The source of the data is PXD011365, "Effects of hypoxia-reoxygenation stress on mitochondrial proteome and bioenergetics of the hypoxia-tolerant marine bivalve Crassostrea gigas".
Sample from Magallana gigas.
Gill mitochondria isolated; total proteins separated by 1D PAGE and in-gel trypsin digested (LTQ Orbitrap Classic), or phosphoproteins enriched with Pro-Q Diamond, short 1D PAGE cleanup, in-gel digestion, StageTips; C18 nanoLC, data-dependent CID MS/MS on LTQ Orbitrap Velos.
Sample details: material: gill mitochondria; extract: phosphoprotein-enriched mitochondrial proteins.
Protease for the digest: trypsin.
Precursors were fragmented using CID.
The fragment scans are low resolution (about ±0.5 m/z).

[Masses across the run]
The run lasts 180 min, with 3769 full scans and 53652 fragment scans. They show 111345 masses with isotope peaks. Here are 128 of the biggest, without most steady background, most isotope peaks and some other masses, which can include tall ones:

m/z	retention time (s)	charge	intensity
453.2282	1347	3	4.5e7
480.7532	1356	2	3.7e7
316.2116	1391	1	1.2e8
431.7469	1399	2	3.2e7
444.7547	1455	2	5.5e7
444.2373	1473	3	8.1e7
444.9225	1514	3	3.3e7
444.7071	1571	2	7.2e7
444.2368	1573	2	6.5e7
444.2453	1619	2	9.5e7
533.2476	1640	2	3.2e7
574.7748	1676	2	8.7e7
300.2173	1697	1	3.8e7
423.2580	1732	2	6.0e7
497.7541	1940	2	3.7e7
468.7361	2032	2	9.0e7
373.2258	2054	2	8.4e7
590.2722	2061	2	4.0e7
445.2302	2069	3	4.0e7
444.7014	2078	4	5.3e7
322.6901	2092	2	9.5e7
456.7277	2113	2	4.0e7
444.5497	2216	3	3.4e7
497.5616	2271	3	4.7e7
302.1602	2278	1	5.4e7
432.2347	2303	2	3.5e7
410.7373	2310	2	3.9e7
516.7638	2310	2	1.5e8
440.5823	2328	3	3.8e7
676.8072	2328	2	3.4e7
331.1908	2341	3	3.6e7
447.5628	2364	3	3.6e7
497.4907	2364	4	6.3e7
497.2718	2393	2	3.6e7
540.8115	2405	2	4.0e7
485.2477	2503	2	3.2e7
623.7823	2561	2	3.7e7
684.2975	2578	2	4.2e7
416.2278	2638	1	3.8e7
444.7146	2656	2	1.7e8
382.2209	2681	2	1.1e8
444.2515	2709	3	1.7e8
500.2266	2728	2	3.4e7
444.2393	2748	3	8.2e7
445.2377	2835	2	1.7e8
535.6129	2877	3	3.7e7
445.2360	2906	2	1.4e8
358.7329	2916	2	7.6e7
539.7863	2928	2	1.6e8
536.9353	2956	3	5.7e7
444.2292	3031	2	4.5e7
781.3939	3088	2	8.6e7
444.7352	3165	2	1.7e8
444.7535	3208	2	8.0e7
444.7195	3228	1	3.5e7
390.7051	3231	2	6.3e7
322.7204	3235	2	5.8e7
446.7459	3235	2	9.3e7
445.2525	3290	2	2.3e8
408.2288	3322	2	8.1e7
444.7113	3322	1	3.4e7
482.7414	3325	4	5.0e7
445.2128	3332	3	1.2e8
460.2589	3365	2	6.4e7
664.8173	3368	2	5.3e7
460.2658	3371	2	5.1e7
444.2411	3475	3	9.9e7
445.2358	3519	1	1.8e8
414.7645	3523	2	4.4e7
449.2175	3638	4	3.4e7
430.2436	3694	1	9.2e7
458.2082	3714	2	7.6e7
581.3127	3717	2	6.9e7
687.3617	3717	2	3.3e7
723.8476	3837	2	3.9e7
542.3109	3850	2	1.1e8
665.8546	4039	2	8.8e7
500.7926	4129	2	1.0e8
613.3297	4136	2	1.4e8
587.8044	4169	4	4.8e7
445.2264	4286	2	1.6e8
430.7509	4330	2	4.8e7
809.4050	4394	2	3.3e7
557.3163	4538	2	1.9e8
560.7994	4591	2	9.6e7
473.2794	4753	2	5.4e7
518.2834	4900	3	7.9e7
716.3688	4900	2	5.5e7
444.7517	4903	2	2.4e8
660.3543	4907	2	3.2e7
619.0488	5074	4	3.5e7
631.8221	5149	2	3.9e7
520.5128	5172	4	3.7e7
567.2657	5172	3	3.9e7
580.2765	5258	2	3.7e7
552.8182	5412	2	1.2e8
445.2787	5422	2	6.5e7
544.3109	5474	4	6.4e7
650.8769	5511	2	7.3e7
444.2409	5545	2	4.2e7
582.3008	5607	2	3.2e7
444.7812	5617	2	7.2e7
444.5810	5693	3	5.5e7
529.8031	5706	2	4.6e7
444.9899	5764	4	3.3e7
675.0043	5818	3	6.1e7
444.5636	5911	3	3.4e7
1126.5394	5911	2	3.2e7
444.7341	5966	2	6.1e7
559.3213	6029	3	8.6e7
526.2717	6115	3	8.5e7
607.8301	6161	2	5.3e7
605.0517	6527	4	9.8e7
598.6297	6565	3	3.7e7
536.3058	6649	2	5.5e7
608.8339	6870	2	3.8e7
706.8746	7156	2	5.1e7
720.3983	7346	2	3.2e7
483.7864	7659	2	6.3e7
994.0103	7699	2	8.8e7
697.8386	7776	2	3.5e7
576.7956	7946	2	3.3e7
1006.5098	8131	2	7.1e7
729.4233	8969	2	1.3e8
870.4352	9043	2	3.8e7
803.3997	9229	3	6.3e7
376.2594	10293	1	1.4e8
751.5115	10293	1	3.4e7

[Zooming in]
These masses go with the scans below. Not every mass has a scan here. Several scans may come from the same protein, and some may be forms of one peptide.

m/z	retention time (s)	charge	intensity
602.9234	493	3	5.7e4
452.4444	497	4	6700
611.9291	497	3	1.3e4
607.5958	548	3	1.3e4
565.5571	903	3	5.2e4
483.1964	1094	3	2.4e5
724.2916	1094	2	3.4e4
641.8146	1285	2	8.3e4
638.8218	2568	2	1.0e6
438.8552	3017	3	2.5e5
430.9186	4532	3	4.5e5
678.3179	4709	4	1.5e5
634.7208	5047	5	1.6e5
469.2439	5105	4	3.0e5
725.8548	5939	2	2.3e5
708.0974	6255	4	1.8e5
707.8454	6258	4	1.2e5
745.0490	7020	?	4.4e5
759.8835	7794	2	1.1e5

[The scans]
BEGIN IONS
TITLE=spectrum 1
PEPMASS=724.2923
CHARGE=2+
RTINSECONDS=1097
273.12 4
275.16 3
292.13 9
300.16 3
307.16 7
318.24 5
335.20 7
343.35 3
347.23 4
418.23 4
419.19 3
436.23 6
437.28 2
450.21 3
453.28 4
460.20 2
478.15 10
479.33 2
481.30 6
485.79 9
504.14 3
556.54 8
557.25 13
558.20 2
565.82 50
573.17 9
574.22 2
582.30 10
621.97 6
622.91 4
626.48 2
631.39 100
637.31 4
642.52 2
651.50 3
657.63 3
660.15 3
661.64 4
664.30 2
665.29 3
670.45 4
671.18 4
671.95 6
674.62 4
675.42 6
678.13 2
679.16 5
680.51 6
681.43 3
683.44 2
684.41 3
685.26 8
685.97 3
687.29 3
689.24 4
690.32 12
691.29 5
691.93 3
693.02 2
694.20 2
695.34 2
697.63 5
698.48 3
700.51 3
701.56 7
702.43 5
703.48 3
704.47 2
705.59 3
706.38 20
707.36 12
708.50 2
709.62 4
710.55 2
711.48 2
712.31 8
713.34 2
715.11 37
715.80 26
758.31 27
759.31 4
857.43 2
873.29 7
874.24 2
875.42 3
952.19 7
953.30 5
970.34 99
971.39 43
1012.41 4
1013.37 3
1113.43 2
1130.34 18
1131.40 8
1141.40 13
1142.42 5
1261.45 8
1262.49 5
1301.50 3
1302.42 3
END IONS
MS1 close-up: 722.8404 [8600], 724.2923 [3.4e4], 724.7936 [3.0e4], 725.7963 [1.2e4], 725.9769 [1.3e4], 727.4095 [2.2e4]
Assignments: y2 +C(+57.02)K 307.16, y3 +E 436.23, y4 +H 573.17, y6 +GQ 758.31, y7 +D 873.29, y8 +P 970.34, y8^2 485.79, y9 +C(+57.02) 1130.34, y9^2 565.82, y10 +M 1261.45, y10^2 631.39, b3 +SVM 318.24, b4 +C(+57.02) 478.15, b6 +PD 690.32, b8 +GQ 875.42, b9 +H 1012.41, b10 +E 1141.40, b11 +C(+57.02) 1301.50, y3-H2O 418.23, b3-H2O 300.16, b4-H2O 460.20, b5-H2O 557.25, a4 450.21, prec-H2O^2 715.11, y3 iso1 437.28, b4 iso1 479.33, y4 iso1 574.22, b6 iso1 691.29, y6 iso1 759.31, y7 iso1 874.24, y8 iso1 971.39, b9 iso1 1013.37, y9 iso1 1131.40, b10 iso1 1142.42, y10 iso1 1262.49, b11 iso1 1302.42
Candidate: SVMC(+57.02)PDGQHEC(+57.02)K
Confidence: near certain

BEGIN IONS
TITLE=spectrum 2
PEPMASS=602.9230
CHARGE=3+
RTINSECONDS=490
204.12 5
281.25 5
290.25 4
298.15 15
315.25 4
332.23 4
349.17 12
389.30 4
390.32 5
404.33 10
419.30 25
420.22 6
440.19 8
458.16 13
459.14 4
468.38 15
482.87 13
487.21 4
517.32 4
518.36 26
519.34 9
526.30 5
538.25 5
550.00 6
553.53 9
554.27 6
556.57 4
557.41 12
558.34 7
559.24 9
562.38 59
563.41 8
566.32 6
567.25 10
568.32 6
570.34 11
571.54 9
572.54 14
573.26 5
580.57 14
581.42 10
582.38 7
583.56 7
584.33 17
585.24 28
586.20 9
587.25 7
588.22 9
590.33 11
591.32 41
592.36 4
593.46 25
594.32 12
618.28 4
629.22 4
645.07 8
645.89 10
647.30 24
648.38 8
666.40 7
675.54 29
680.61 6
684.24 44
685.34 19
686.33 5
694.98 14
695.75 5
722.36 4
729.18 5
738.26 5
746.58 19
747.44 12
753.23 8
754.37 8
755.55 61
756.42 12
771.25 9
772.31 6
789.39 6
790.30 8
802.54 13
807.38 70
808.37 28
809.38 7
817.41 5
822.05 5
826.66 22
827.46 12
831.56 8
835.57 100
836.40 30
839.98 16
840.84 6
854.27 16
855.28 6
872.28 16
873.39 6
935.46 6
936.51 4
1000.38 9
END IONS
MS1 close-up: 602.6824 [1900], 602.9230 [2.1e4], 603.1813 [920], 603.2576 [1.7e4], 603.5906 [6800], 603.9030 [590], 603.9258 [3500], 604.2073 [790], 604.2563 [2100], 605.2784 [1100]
Assignments: y2 +GK 204.12, y3 +Q 332.23, y4 +S 419.30, y5 +V 518.36, y6 +E 647.30, y7 +C(+57.02) 807.38, y7^2 404.33, y8 +K 935.46, y8^2 468.38, y10^2 +ST 562.38, y12^2 +PE 675.54, y13^2 +C(+57.02) 755.55, y14^2 +C(+57.02) 835.57, b2 +HC(+57.02) 298.15, b3 +C(+57.02) 458.16, b5 +PE 684.24, b6 +S 771.25, b7 +T 872.28, b8 +K 1000.38, b11^2 +C(+57.02)EV 694.98, b12^2 +S 738.26, b13^2 +Q 802.54, y7-H2O 789.39, b6-H2O 753.23, b7-H2O 854.27, y4 iso1 420.22, b3 iso1 459.14, y5 iso1 519.34, y6 iso1 648.38, b5 iso1 685.34, y7 iso1 808.37, b7-H2O iso1 855.28, b7 iso1 873.39, y8 iso1 936.51
Candidate: HC(+57.02)C(+57.02)PESTKC(+57.02)EVSQGK
Confidence: near certain

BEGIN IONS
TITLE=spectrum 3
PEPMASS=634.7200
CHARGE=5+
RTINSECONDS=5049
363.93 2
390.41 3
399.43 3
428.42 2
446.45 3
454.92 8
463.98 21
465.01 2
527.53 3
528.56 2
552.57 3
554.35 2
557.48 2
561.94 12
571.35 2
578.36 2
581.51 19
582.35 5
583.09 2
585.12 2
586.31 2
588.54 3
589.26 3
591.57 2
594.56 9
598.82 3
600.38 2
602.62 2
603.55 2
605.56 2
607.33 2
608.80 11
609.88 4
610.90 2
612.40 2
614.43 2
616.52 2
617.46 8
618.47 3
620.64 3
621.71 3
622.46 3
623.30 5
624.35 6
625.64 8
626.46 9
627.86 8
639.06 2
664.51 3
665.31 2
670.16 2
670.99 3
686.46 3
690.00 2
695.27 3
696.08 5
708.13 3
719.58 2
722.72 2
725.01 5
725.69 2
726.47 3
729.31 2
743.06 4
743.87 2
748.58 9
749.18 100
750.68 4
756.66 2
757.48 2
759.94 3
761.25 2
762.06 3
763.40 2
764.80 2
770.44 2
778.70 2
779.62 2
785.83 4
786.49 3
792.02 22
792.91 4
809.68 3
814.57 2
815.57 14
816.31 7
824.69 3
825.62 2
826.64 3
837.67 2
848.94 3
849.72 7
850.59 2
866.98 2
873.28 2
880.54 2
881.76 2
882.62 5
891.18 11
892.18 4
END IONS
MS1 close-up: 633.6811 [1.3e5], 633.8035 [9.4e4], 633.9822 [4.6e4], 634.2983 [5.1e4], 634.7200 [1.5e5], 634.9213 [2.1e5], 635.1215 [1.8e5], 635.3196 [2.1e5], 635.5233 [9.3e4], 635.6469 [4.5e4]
Assignments: y10^2 581.51, y19^3 749.18, y20^3 +E 792.02, b5 554.35, b7 +AT 726.47, b9^2 +AE 463.98, b16^2 891.18, b16^3 594.56, y21^3 or y14-H2O^2 815.57
Candidate: KKPEAATAEPDRVEEELDGGFLEERPTR
Confidence: near certain

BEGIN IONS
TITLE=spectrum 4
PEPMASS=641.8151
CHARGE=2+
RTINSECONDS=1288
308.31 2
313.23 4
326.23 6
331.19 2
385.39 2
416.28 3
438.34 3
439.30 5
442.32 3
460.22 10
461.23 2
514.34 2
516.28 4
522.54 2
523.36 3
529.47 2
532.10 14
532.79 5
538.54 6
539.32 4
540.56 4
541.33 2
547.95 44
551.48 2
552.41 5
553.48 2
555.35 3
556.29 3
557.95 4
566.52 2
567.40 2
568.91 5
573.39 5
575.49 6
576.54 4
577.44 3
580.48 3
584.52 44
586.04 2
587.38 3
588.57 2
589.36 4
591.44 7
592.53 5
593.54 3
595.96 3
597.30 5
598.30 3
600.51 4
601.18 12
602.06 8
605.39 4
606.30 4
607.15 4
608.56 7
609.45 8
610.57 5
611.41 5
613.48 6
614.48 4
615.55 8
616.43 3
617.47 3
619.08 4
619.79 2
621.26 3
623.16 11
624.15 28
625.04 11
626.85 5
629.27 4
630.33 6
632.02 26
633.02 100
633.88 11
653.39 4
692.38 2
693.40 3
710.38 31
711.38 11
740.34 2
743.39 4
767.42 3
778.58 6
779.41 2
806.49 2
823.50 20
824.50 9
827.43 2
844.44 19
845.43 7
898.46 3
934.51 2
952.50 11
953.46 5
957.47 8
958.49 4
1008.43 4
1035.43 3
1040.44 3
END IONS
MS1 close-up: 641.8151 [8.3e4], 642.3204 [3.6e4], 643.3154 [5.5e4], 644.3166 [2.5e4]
Assignments: y3 +YKK 438.34, y4 +N 552.41, y5 +T 653.39, y6 +G 710.38, y7 +L 823.50, y8 +E 952.50, y10^2 +SQ 584.52, b3 +DSQ 331.19, b4 +E 460.22, b6 +LG 630.33, b9 +TNY 1008.43, y6-H2O 692.38, y6-NH3 693.40, y7-NH3 806.49, y8-H2O 934.51, b3-H2O 313.23, b5-H2O 555.35, b8-H2O 827.43, prec-H2O^2 633.02, b4 iso1 461.23, y4 iso1 553.48, y6 iso1 711.38, y7 iso1 824.50, y8 iso1 953.46
Candidate: DSQELGTNYKK
Confidence: near certain

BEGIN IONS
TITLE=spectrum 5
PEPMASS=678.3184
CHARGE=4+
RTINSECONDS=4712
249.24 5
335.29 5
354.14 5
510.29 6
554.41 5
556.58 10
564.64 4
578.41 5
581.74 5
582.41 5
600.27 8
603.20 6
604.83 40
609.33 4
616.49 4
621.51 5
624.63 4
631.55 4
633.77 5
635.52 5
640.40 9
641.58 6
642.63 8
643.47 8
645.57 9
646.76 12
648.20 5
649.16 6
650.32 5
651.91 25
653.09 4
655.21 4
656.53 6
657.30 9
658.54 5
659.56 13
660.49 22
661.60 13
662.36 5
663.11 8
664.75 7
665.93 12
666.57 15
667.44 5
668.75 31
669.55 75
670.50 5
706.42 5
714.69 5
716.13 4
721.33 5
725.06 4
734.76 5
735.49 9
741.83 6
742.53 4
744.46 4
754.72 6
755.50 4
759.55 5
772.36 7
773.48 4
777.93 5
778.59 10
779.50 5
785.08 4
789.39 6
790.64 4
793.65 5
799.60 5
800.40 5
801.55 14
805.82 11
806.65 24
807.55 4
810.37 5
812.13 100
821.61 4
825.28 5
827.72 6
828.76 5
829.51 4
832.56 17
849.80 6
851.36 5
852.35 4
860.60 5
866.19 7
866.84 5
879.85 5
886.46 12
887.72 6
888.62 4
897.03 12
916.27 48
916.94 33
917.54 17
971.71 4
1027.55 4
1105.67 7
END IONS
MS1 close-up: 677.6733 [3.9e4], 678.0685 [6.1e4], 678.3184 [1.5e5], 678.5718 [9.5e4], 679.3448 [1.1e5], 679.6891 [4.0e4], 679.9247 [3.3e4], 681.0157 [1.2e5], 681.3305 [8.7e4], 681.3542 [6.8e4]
Assignments: no ion series assigned
Candidate: no peptide assigned

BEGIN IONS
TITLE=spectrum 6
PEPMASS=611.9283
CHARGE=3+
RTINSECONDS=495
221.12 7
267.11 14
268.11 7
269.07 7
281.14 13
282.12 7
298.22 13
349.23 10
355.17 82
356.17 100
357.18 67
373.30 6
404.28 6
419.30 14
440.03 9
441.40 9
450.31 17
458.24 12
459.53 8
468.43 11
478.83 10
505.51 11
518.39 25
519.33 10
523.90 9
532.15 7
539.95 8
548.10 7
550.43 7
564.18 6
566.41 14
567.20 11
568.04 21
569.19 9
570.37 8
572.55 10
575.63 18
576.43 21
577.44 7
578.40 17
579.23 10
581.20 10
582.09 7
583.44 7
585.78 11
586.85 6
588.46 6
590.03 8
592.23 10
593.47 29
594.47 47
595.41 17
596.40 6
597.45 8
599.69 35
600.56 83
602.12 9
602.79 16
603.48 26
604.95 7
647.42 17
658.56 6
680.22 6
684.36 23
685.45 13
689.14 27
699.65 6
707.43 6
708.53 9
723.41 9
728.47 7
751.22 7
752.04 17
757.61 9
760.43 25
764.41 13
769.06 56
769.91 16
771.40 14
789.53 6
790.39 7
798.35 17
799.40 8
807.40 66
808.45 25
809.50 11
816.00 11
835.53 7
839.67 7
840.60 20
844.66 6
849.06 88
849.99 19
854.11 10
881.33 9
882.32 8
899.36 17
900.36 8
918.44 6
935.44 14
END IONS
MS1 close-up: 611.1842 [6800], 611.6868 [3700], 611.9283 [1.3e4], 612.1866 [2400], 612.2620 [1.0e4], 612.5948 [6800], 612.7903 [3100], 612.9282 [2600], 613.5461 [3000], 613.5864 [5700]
Assignments: y4 419.30, y5 +V 518.39, y6 +E 647.42, y7 +C(+57.02) 807.40, y7^2 404.28, y8 +K 935.44, y8^2 468.43, y12^2 689.14, y13^2 +C(+57.02) 769.06, y14^2 +C(+57.02) 849.06, b2 +HC(+57.02) 298.22, b3 +C(+57.02) 458.24, b5 +PE 684.36, b6 +N 798.35, b7 +T 899.36, b7^2 450.31, b9^2 +KC(+57.02) 594.47, b11^2 +EV 708.53, b12^2 +S 752.04, b13^2 +Q 816.00, y7-NH3 790.39, b7-H2O 881.33, y5 iso1 519.33, b5 iso1 685.45, b6 iso1 799.40, y7 iso1 808.45, b7 iso1 900.36
Candidate: HC(+57.02)C(+57.02)PENTKC(+57.02)EVSQGK
Confidence: near certain

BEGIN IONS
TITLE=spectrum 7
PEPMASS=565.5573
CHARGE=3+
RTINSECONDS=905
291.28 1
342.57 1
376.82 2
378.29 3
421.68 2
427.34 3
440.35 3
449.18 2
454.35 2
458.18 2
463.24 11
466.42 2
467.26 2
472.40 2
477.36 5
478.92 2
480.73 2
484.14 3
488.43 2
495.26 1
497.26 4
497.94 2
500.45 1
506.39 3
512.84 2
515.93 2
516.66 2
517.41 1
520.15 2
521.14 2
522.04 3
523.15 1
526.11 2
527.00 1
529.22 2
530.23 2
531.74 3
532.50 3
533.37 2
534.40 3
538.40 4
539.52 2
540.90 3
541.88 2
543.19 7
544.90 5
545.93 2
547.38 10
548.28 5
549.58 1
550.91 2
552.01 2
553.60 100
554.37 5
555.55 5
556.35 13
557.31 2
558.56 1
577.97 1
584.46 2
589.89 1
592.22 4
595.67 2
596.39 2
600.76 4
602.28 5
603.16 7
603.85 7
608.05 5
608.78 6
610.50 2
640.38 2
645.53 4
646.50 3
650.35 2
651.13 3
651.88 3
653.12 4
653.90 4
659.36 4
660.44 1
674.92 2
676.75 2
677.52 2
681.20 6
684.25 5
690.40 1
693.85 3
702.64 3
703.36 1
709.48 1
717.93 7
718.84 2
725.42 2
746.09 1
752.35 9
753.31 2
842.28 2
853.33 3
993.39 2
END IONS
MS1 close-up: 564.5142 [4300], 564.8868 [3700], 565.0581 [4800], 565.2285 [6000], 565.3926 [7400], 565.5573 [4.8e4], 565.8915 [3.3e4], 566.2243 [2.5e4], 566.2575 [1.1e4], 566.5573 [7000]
Assignments: y4 378.29, y5 +V 477.36, y6 +D 592.22, y7 +C(+57.02) 752.35, y8 +T 853.33, b3 +HC(+57.02)C(+57.02) 458.18, b5 +PE 684.25, b8-H2O^2 463.24, y7 iso1 753.31
Candidate: HC(+57.02)C(+57.02)PEGTTC(+57.02)DVSSGK
Confidence: near certain

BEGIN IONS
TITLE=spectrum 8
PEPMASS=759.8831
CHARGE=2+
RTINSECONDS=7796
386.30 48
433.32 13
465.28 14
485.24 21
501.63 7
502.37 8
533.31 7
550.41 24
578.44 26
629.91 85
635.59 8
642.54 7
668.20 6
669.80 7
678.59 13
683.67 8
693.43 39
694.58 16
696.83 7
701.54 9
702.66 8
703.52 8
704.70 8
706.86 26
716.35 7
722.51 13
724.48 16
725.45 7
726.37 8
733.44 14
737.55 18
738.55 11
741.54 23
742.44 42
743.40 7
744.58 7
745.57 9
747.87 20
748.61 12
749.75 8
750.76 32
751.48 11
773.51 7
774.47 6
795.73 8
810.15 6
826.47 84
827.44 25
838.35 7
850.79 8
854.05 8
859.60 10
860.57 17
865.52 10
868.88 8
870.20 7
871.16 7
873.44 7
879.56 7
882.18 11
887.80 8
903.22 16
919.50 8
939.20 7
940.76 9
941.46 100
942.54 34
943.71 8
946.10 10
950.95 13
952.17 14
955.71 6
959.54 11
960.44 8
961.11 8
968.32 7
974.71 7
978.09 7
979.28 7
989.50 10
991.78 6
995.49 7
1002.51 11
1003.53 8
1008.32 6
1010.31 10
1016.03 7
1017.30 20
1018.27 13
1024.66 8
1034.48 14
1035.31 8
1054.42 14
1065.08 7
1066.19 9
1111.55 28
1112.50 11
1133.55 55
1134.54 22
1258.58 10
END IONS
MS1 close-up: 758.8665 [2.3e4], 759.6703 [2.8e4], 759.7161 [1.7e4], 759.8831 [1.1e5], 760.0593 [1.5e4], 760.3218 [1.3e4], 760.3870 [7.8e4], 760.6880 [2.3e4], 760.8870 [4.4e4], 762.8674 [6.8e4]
Assignments: y3 +PNR 386.30, y4 +V 485.24, y7 +PED 826.47, y8 +D 941.46, y9 +I 1054.42, y10 +G 1111.55, y11 +F 1258.58, y11^2 629.91, b4 465.28, b5 +I 578.44, b6 +D 693.43, b8 +PE 919.50, b9 +D 1034.48, b10 +V 1133.55, a5 550.41, prec-H2O^2 750.76, b6 iso1 694.58, y7 iso1 827.44, y8 iso1 942.54, b9 iso1 1035.31, y10 iso1 1112.50, b10 iso1 1134.54
Candidate: FLFGIDPEDVPNR
Confidence: near certain

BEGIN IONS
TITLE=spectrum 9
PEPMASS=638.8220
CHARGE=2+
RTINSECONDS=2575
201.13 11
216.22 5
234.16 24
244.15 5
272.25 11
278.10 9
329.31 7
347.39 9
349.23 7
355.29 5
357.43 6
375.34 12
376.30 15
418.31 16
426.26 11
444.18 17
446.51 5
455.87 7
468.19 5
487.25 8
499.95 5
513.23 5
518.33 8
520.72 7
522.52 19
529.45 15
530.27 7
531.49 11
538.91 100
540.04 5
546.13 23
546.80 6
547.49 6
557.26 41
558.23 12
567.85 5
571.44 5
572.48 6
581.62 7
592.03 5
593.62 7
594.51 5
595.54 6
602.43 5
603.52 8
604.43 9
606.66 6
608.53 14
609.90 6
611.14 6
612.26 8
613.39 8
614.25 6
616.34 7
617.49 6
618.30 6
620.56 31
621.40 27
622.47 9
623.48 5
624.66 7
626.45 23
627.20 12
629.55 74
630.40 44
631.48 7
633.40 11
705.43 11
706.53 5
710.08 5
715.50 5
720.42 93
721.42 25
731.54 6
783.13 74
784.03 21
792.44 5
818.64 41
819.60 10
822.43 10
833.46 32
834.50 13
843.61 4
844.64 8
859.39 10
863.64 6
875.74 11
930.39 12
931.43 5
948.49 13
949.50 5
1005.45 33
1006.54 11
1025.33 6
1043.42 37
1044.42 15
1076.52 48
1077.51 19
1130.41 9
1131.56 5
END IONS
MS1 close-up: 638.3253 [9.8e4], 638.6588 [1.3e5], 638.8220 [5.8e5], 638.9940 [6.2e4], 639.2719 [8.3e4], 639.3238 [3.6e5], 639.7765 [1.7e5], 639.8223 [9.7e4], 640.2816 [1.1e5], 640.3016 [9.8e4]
Assignments: y2 +SK 234.16, y4 +AI 418.31, y6 +SQ 633.40, y7 +S 720.42, y8 +L 833.46, y9 +D 948.49, y10 +G 1005.45, y11 +A 1076.52, y11^2 538.91, y12^2 +E 603.52, b2 +AE 201.13, b3 +A 272.25, b5 +GD 444.18, b6 +L 557.26, b9 +SSQ 859.39, b10 +A 930.39, b11 +I 1043.42, b12 +S 1130.41, y2-H2O 216.22, a3 244.15, prec-H2O^2 629.55, b6 iso1 558.23, y7 iso1 721.42, y8 iso1 834.50, y9 iso1 949.50, y10 iso1 1006.54, b11 iso1 1044.42, y11 iso1 1077.51, b12 iso1 1131.56
Candidate: AEAGDLSSQAISK
Confidence: near certain

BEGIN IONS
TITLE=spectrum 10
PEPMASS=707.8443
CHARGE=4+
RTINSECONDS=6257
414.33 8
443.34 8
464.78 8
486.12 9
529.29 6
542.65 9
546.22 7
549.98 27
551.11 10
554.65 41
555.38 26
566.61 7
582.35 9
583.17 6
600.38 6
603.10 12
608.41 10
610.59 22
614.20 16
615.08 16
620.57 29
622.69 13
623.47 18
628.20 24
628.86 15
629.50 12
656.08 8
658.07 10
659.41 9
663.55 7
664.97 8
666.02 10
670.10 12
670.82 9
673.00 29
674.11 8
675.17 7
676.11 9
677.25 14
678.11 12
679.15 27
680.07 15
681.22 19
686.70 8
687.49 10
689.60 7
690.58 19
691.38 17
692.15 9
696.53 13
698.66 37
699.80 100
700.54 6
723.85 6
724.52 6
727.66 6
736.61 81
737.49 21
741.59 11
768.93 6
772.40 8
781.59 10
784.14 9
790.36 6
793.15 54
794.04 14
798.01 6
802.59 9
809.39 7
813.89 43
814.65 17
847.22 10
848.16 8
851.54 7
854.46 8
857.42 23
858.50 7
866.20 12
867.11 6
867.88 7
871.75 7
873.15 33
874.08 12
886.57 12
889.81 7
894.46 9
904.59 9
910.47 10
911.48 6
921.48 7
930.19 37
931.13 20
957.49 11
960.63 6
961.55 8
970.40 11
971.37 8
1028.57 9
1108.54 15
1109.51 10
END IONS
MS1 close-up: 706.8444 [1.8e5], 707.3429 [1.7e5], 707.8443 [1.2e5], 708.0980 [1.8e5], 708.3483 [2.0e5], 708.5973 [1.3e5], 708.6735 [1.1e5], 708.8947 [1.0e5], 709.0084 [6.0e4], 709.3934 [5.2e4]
Assignments: y13^2 736.61, y14^2 +L 793.15, y15^2 +C(+57.02) 873.15, y16^2 +N 930.19, b8 857.42, b9 +I 970.40, b15^2 866.20, b16^2 +G 894.46, y12^2 or b12^2 679.15, b8 iso1 858.50, b9 iso1 971.37
Candidate: ILHSYGADINC(+57.02)LDEEGLTPLHYAAR
Confidence: near certain

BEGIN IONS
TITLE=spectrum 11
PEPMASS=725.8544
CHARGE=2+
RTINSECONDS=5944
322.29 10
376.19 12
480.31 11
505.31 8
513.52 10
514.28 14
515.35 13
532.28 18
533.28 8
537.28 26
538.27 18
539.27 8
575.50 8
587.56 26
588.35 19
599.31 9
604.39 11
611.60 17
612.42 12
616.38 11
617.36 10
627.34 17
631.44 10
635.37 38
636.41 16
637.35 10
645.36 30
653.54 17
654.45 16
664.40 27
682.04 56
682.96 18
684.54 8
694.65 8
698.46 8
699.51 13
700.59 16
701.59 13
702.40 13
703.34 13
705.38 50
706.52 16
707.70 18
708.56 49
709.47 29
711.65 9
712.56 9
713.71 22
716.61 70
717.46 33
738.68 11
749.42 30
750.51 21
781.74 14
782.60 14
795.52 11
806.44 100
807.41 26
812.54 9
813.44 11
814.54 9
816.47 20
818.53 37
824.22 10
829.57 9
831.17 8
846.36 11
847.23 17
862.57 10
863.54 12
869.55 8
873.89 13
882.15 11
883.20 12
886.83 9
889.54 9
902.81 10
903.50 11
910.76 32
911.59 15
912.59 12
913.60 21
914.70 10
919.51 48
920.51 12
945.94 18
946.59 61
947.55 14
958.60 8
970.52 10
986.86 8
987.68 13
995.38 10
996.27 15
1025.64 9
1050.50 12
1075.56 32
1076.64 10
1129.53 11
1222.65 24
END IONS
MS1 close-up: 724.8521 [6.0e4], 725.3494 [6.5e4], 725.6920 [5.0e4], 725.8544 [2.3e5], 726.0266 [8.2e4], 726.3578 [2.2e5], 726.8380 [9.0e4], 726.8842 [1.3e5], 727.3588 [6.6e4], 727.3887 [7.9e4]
Assignments: y2 +FR 322.29, y4 +TD 538.27, y5 +P 635.37, y6 +N 749.42, y7 +G 806.44, y8 +I 919.51, y9 +M 1050.50, y11 +AT 1222.65, b5 532.28, b6 +I 645.36, b8 +GN 816.47, b11 +PTD 1129.53, b5-H2O 514.28, b6-H2O 627.34, prec-H2O^2 716.61, b5 iso1 533.28, y4 iso1 539.27, y5 iso1 636.41, y7 iso1 807.41, y8 iso1 920.51
Candidate: IDATMIGNPTDFR
Confidence: near certain

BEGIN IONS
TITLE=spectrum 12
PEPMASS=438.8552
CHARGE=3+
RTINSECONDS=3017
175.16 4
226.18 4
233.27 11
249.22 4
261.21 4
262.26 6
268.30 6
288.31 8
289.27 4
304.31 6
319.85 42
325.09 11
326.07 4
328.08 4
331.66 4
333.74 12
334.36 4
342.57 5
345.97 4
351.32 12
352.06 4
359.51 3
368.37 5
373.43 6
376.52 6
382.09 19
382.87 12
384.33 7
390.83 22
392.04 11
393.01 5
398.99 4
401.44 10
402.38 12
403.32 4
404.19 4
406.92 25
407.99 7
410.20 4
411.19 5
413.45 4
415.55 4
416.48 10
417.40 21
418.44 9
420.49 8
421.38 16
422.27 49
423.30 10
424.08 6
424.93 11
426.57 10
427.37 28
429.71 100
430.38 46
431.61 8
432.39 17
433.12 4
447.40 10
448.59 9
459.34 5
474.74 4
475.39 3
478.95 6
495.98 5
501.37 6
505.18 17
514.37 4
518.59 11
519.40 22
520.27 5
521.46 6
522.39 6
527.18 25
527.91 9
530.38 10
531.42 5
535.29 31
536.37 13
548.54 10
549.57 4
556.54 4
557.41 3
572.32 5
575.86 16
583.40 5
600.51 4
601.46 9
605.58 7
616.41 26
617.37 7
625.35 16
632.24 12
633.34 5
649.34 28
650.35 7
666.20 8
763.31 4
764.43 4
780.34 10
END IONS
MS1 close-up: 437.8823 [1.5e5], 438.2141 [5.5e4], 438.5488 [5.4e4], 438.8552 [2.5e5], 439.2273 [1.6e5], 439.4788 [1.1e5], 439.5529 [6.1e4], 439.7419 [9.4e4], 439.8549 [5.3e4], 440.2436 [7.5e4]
Assignments: y4 535.29, y5 +N 649.34, y8^2 +NDM 505.18, b6 666.20, b6^2 333.74, b9^2 +NKE 519.40, y6^2 or b7^2 390.83, y6 or b7 780.34, y4 iso1 536.37, y5 iso1 650.35
Candidate: M(+15.99)ASNDMNKEMK
Confidence: very likely

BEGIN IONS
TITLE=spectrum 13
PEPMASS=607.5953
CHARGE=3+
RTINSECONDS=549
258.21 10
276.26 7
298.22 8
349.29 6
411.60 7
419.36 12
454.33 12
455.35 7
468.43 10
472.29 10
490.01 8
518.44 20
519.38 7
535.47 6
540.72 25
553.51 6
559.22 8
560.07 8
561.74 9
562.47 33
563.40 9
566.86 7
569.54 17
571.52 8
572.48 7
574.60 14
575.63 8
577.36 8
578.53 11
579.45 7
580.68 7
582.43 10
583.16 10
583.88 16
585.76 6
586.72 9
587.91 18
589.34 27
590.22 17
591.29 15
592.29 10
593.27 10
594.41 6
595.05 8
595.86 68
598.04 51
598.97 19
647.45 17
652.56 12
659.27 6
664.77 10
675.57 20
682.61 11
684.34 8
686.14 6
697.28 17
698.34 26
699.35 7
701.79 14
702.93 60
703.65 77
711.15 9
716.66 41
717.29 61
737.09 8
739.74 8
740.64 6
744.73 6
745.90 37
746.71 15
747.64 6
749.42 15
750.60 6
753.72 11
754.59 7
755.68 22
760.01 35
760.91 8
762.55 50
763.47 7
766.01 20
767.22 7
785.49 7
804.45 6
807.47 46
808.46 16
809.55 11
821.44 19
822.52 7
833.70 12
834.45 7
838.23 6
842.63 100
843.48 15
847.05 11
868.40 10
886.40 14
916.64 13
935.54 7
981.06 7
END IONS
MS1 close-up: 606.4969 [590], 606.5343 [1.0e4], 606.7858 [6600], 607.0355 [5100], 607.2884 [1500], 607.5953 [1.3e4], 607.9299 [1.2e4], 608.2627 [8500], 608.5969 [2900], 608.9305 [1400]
Against scan 2, this peptide measures about 14.02 Da heavier. Recurring here: that scan's b2, y4, y5, y6, y7, y8, y10^2 and y12^2. Moved by the same mass, divided by the ion's charge: scan 2's b3 to 472.29, b5 to 698.34, b6 to 785.49, b7 to 886.40, b11^2 to 701.79.
Assignments: y4 419.36, y5 +V 518.44, y6 +E 647.45, y7 +C(+57.02) 807.47, y8 +K 935.54, y10^2 +ST 562.47, y12^2 +PE 675.57, y13^2 +C(+71.04) 762.55, y14^2 +C(+57.02) 842.63, b2 +HC(+57.02) 298.22, b3 +C(+71.04) 472.29, b5 +PE 698.34, b6 +S 785.49, b7 +T 886.40, b9^2 +KC(+57.02) 587.91, b10^2 +E 652.56, b11^2 +V 701.79, y8^2 or b11^3 468.43, y5 iso1 519.38, b5 iso1 699.35, y7 iso1 808.46
Candidate: HC(+57.02)C(+71.04)PESTKC(+57.02)EVSQGK
Confidence: very likely

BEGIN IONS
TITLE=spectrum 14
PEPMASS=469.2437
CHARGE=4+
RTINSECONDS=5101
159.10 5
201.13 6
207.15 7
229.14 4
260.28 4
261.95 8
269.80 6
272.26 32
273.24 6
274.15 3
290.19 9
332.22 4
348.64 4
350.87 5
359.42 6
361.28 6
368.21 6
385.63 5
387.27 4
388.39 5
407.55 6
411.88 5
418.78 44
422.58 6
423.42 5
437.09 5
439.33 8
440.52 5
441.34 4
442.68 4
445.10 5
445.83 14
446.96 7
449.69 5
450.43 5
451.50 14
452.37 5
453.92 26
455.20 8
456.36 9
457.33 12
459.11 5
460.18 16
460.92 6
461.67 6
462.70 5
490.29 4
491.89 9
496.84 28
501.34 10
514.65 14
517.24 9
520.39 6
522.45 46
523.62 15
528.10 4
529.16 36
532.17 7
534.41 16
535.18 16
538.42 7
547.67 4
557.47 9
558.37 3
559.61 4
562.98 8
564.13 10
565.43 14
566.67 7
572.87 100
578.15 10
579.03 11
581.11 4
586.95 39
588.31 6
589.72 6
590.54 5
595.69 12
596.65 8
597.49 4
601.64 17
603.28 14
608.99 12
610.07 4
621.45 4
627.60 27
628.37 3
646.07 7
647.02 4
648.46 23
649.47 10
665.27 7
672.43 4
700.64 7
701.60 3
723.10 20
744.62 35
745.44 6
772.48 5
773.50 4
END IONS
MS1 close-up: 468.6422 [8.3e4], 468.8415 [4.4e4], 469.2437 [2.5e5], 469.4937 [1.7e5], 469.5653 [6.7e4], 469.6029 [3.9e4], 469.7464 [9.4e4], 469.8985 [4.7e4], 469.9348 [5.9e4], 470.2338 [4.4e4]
Assignments: y2 +PR 272.26, y8^2 522.45, y9^2 +I 579.03, y10^2 +P 627.60, y10^3 418.78, y14^3 572.87, b2 +GT 159.10, b14^3 535.18, b6-H2O 603.28, y12^3 or b13^3 496.84, y12^2 or b13^2 744.62
Candidate: GTDISFPIYSIHRDPR
Confidence: near certain

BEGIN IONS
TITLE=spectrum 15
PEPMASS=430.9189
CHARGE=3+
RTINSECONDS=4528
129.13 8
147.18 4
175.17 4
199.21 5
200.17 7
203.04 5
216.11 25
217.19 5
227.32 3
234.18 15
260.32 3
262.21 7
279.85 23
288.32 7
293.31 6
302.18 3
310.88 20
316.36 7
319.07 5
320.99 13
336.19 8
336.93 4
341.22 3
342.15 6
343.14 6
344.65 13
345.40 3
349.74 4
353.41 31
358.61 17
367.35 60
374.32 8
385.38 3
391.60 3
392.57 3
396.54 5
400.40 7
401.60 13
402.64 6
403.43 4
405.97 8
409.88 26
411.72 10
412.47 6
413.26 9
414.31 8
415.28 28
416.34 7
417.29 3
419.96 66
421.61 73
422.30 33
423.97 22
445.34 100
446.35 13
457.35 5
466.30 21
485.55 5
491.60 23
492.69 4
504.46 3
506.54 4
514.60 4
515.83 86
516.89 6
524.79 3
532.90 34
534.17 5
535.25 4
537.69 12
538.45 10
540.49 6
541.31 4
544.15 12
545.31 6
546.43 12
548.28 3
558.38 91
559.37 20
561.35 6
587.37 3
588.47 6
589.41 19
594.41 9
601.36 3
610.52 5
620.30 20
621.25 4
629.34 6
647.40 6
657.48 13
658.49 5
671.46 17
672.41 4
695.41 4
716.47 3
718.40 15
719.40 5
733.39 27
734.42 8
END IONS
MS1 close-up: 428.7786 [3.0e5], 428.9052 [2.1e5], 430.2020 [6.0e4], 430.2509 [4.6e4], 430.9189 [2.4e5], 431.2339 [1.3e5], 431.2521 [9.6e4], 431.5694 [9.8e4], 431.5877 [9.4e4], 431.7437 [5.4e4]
Assignments: y1 +K 147.18, y3 +NL 374.32, y4 +A 445.34, y5 +L 558.38, y5^2 279.85, y6 +L 671.46, y9^2 +YEQ 546.43, b2 +AK 200.17, b5 +YEQ 620.30, b5^2 310.88, b6 +L 733.39, b6^2 367.35, b7^2 +L 423.97, y1-H2O 129.13, y4 iso1 446.35, y5 iso1 559.37, b5 iso1 621.25, y6 iso1 672.41, b6 iso1 734.42
Candidate: AKYEQLLANLK
Confidence: near certain

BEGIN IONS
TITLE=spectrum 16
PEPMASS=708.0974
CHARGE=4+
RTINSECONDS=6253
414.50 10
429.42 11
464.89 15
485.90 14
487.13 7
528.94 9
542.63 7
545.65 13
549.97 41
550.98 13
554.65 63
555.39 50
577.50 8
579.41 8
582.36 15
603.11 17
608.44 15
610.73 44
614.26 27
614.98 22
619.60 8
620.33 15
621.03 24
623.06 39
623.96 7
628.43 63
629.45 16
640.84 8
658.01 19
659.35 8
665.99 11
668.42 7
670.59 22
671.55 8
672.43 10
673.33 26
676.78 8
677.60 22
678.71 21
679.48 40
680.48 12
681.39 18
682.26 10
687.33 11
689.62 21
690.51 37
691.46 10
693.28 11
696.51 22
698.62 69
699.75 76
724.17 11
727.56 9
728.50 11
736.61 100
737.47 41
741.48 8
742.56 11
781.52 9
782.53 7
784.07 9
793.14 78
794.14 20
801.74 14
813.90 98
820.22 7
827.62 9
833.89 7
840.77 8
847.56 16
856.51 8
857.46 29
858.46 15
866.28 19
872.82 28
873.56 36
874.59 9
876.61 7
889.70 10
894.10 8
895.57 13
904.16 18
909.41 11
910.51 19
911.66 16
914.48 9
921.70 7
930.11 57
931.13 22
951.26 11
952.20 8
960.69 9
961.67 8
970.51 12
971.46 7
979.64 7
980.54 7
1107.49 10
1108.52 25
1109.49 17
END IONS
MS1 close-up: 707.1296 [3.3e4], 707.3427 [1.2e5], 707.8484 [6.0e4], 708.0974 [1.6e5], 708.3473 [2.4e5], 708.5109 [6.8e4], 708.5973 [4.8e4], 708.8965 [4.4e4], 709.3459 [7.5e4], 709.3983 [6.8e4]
Assignments: y7 827.62, y10^2 +GLT 549.97, y13^2 +DEE 736.61, y14^2 +L 793.14, y15^2 +C(+57.02) 872.82, y16^2 +N 930.11, b8 857.46, b8^2 429.42, b9 +I 970.51, b11^2 +NC(+57.02) 623.06, b17^2 951.26, b8 iso1 858.46, b9 iso1 971.46
Candidate: ILHSYGADINC(+57.02)LDEEGLTPLHYAAR as its M+1 isotope
Confidence: very likely
Competing matches: ILHSYGADIN(+0.98)C(+57.02)LDEEGLTPLHYAAR, long shot
A deamidated peptide is hard to tell from a heavier isotope of the unmodified one.

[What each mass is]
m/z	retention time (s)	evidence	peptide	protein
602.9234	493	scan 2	HC(+57.02)C(+57.02)PESTKC(+57.02)EVSQGK	Granulins domain-containing protein (A0A8W8MQI2)
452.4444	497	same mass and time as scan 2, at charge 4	HC(+57.02)C(+57.02)PESTKC(+57.02)EVSQGK	Granulins domain-containing protein (A0A8W8MQI2)
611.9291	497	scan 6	HC(+57.02)C(+57.02)PENTKC(+57.02)EVSQGK	Granulins domain-containing protein (A0A8W8MQI2)
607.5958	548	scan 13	HC(+57.02)C(+71.04)PESTKC(+57.02)EVSQGK	Granulins domain-containing protein (A0A8W8MQI2)
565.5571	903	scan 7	HC(+57.02)C(+57.02)PEGTTC(+57.02)DVSSGK	Granulins domain-containing protein (A0A8W8MQI2)
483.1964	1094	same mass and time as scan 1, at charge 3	SVMC(+57.02)PDGQHEC(+57.02)K	Granulins domain-containing protein (A0A8W8MQI2)
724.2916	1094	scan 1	SVMC(+57.02)PDGQHEC(+57.02)K	Granulins domain-containing protein (A0A8W8MQI2)
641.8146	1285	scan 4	DSQELGTNYKK	ribose-5-phosphate isomerase (A0A8W8KSF1)
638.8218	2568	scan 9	AEAGDLSSQAISK	Ion transport domain-containing protein (A0A8W8JLH0)
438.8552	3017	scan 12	M(+15.99)ASNDMNKEMK	Uncharacterized protein (A0A8W8HVD1)
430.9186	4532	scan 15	AKYEQLLANLK	Cytochrome P450 3A24 (A0A8W8MXI5)
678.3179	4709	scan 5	unknown	-
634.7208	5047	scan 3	KKPEAATAEPDRVEEELDGGFLEERPTR	Presenilin (A0A8W8IBT8)
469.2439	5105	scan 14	GTDISFPIYSIHRDPR	Cytochrome P450 3A24 (A0A8W8MXI5)
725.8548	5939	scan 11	IDATMIGNPTDFR	EF-hand domain-containing protein D1 (K1QRD1)
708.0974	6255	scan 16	ILHSYGADINC(+57.02)LDEEGLTPLHYAAR as its M+1 isotope	Ion transport domain-containing protein (A0A8W8JLH0)
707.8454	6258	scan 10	ILHSYGADINC(+57.02)LDEEGLTPLHYAAR	Ion transport domain-containing protein (A0A8W8JLH0)
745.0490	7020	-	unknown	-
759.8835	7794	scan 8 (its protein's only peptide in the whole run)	FLFGIDPEDVPNR	C2 domain-containing protein (A0A8W8J8C0) (rests on one peptide)

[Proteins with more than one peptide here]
- Scans 1, 2, 6, 7 and 13: 4 peptides of Granulins domain-containing protein (A0A8W8MQI2, Magallana gigas). These scans cover residues 142-156, 219-233, 256-267 and 604-618 of its 1755 residues.
- Scans 9, 10 and 16: 2 peptides of Ion transport domain-containing protein (A0A8W8JLH0, Magallana gigas). These scans cover residues 111-135 and 1142-1154 of its 1219 residues.
- Scans 14 and 15: 2 peptides of Cytochrome P450 3A24 (A0A8W8MXI5, Magallana gigas). These scans cover residues 195-205 and 448-463 of its 554 residues.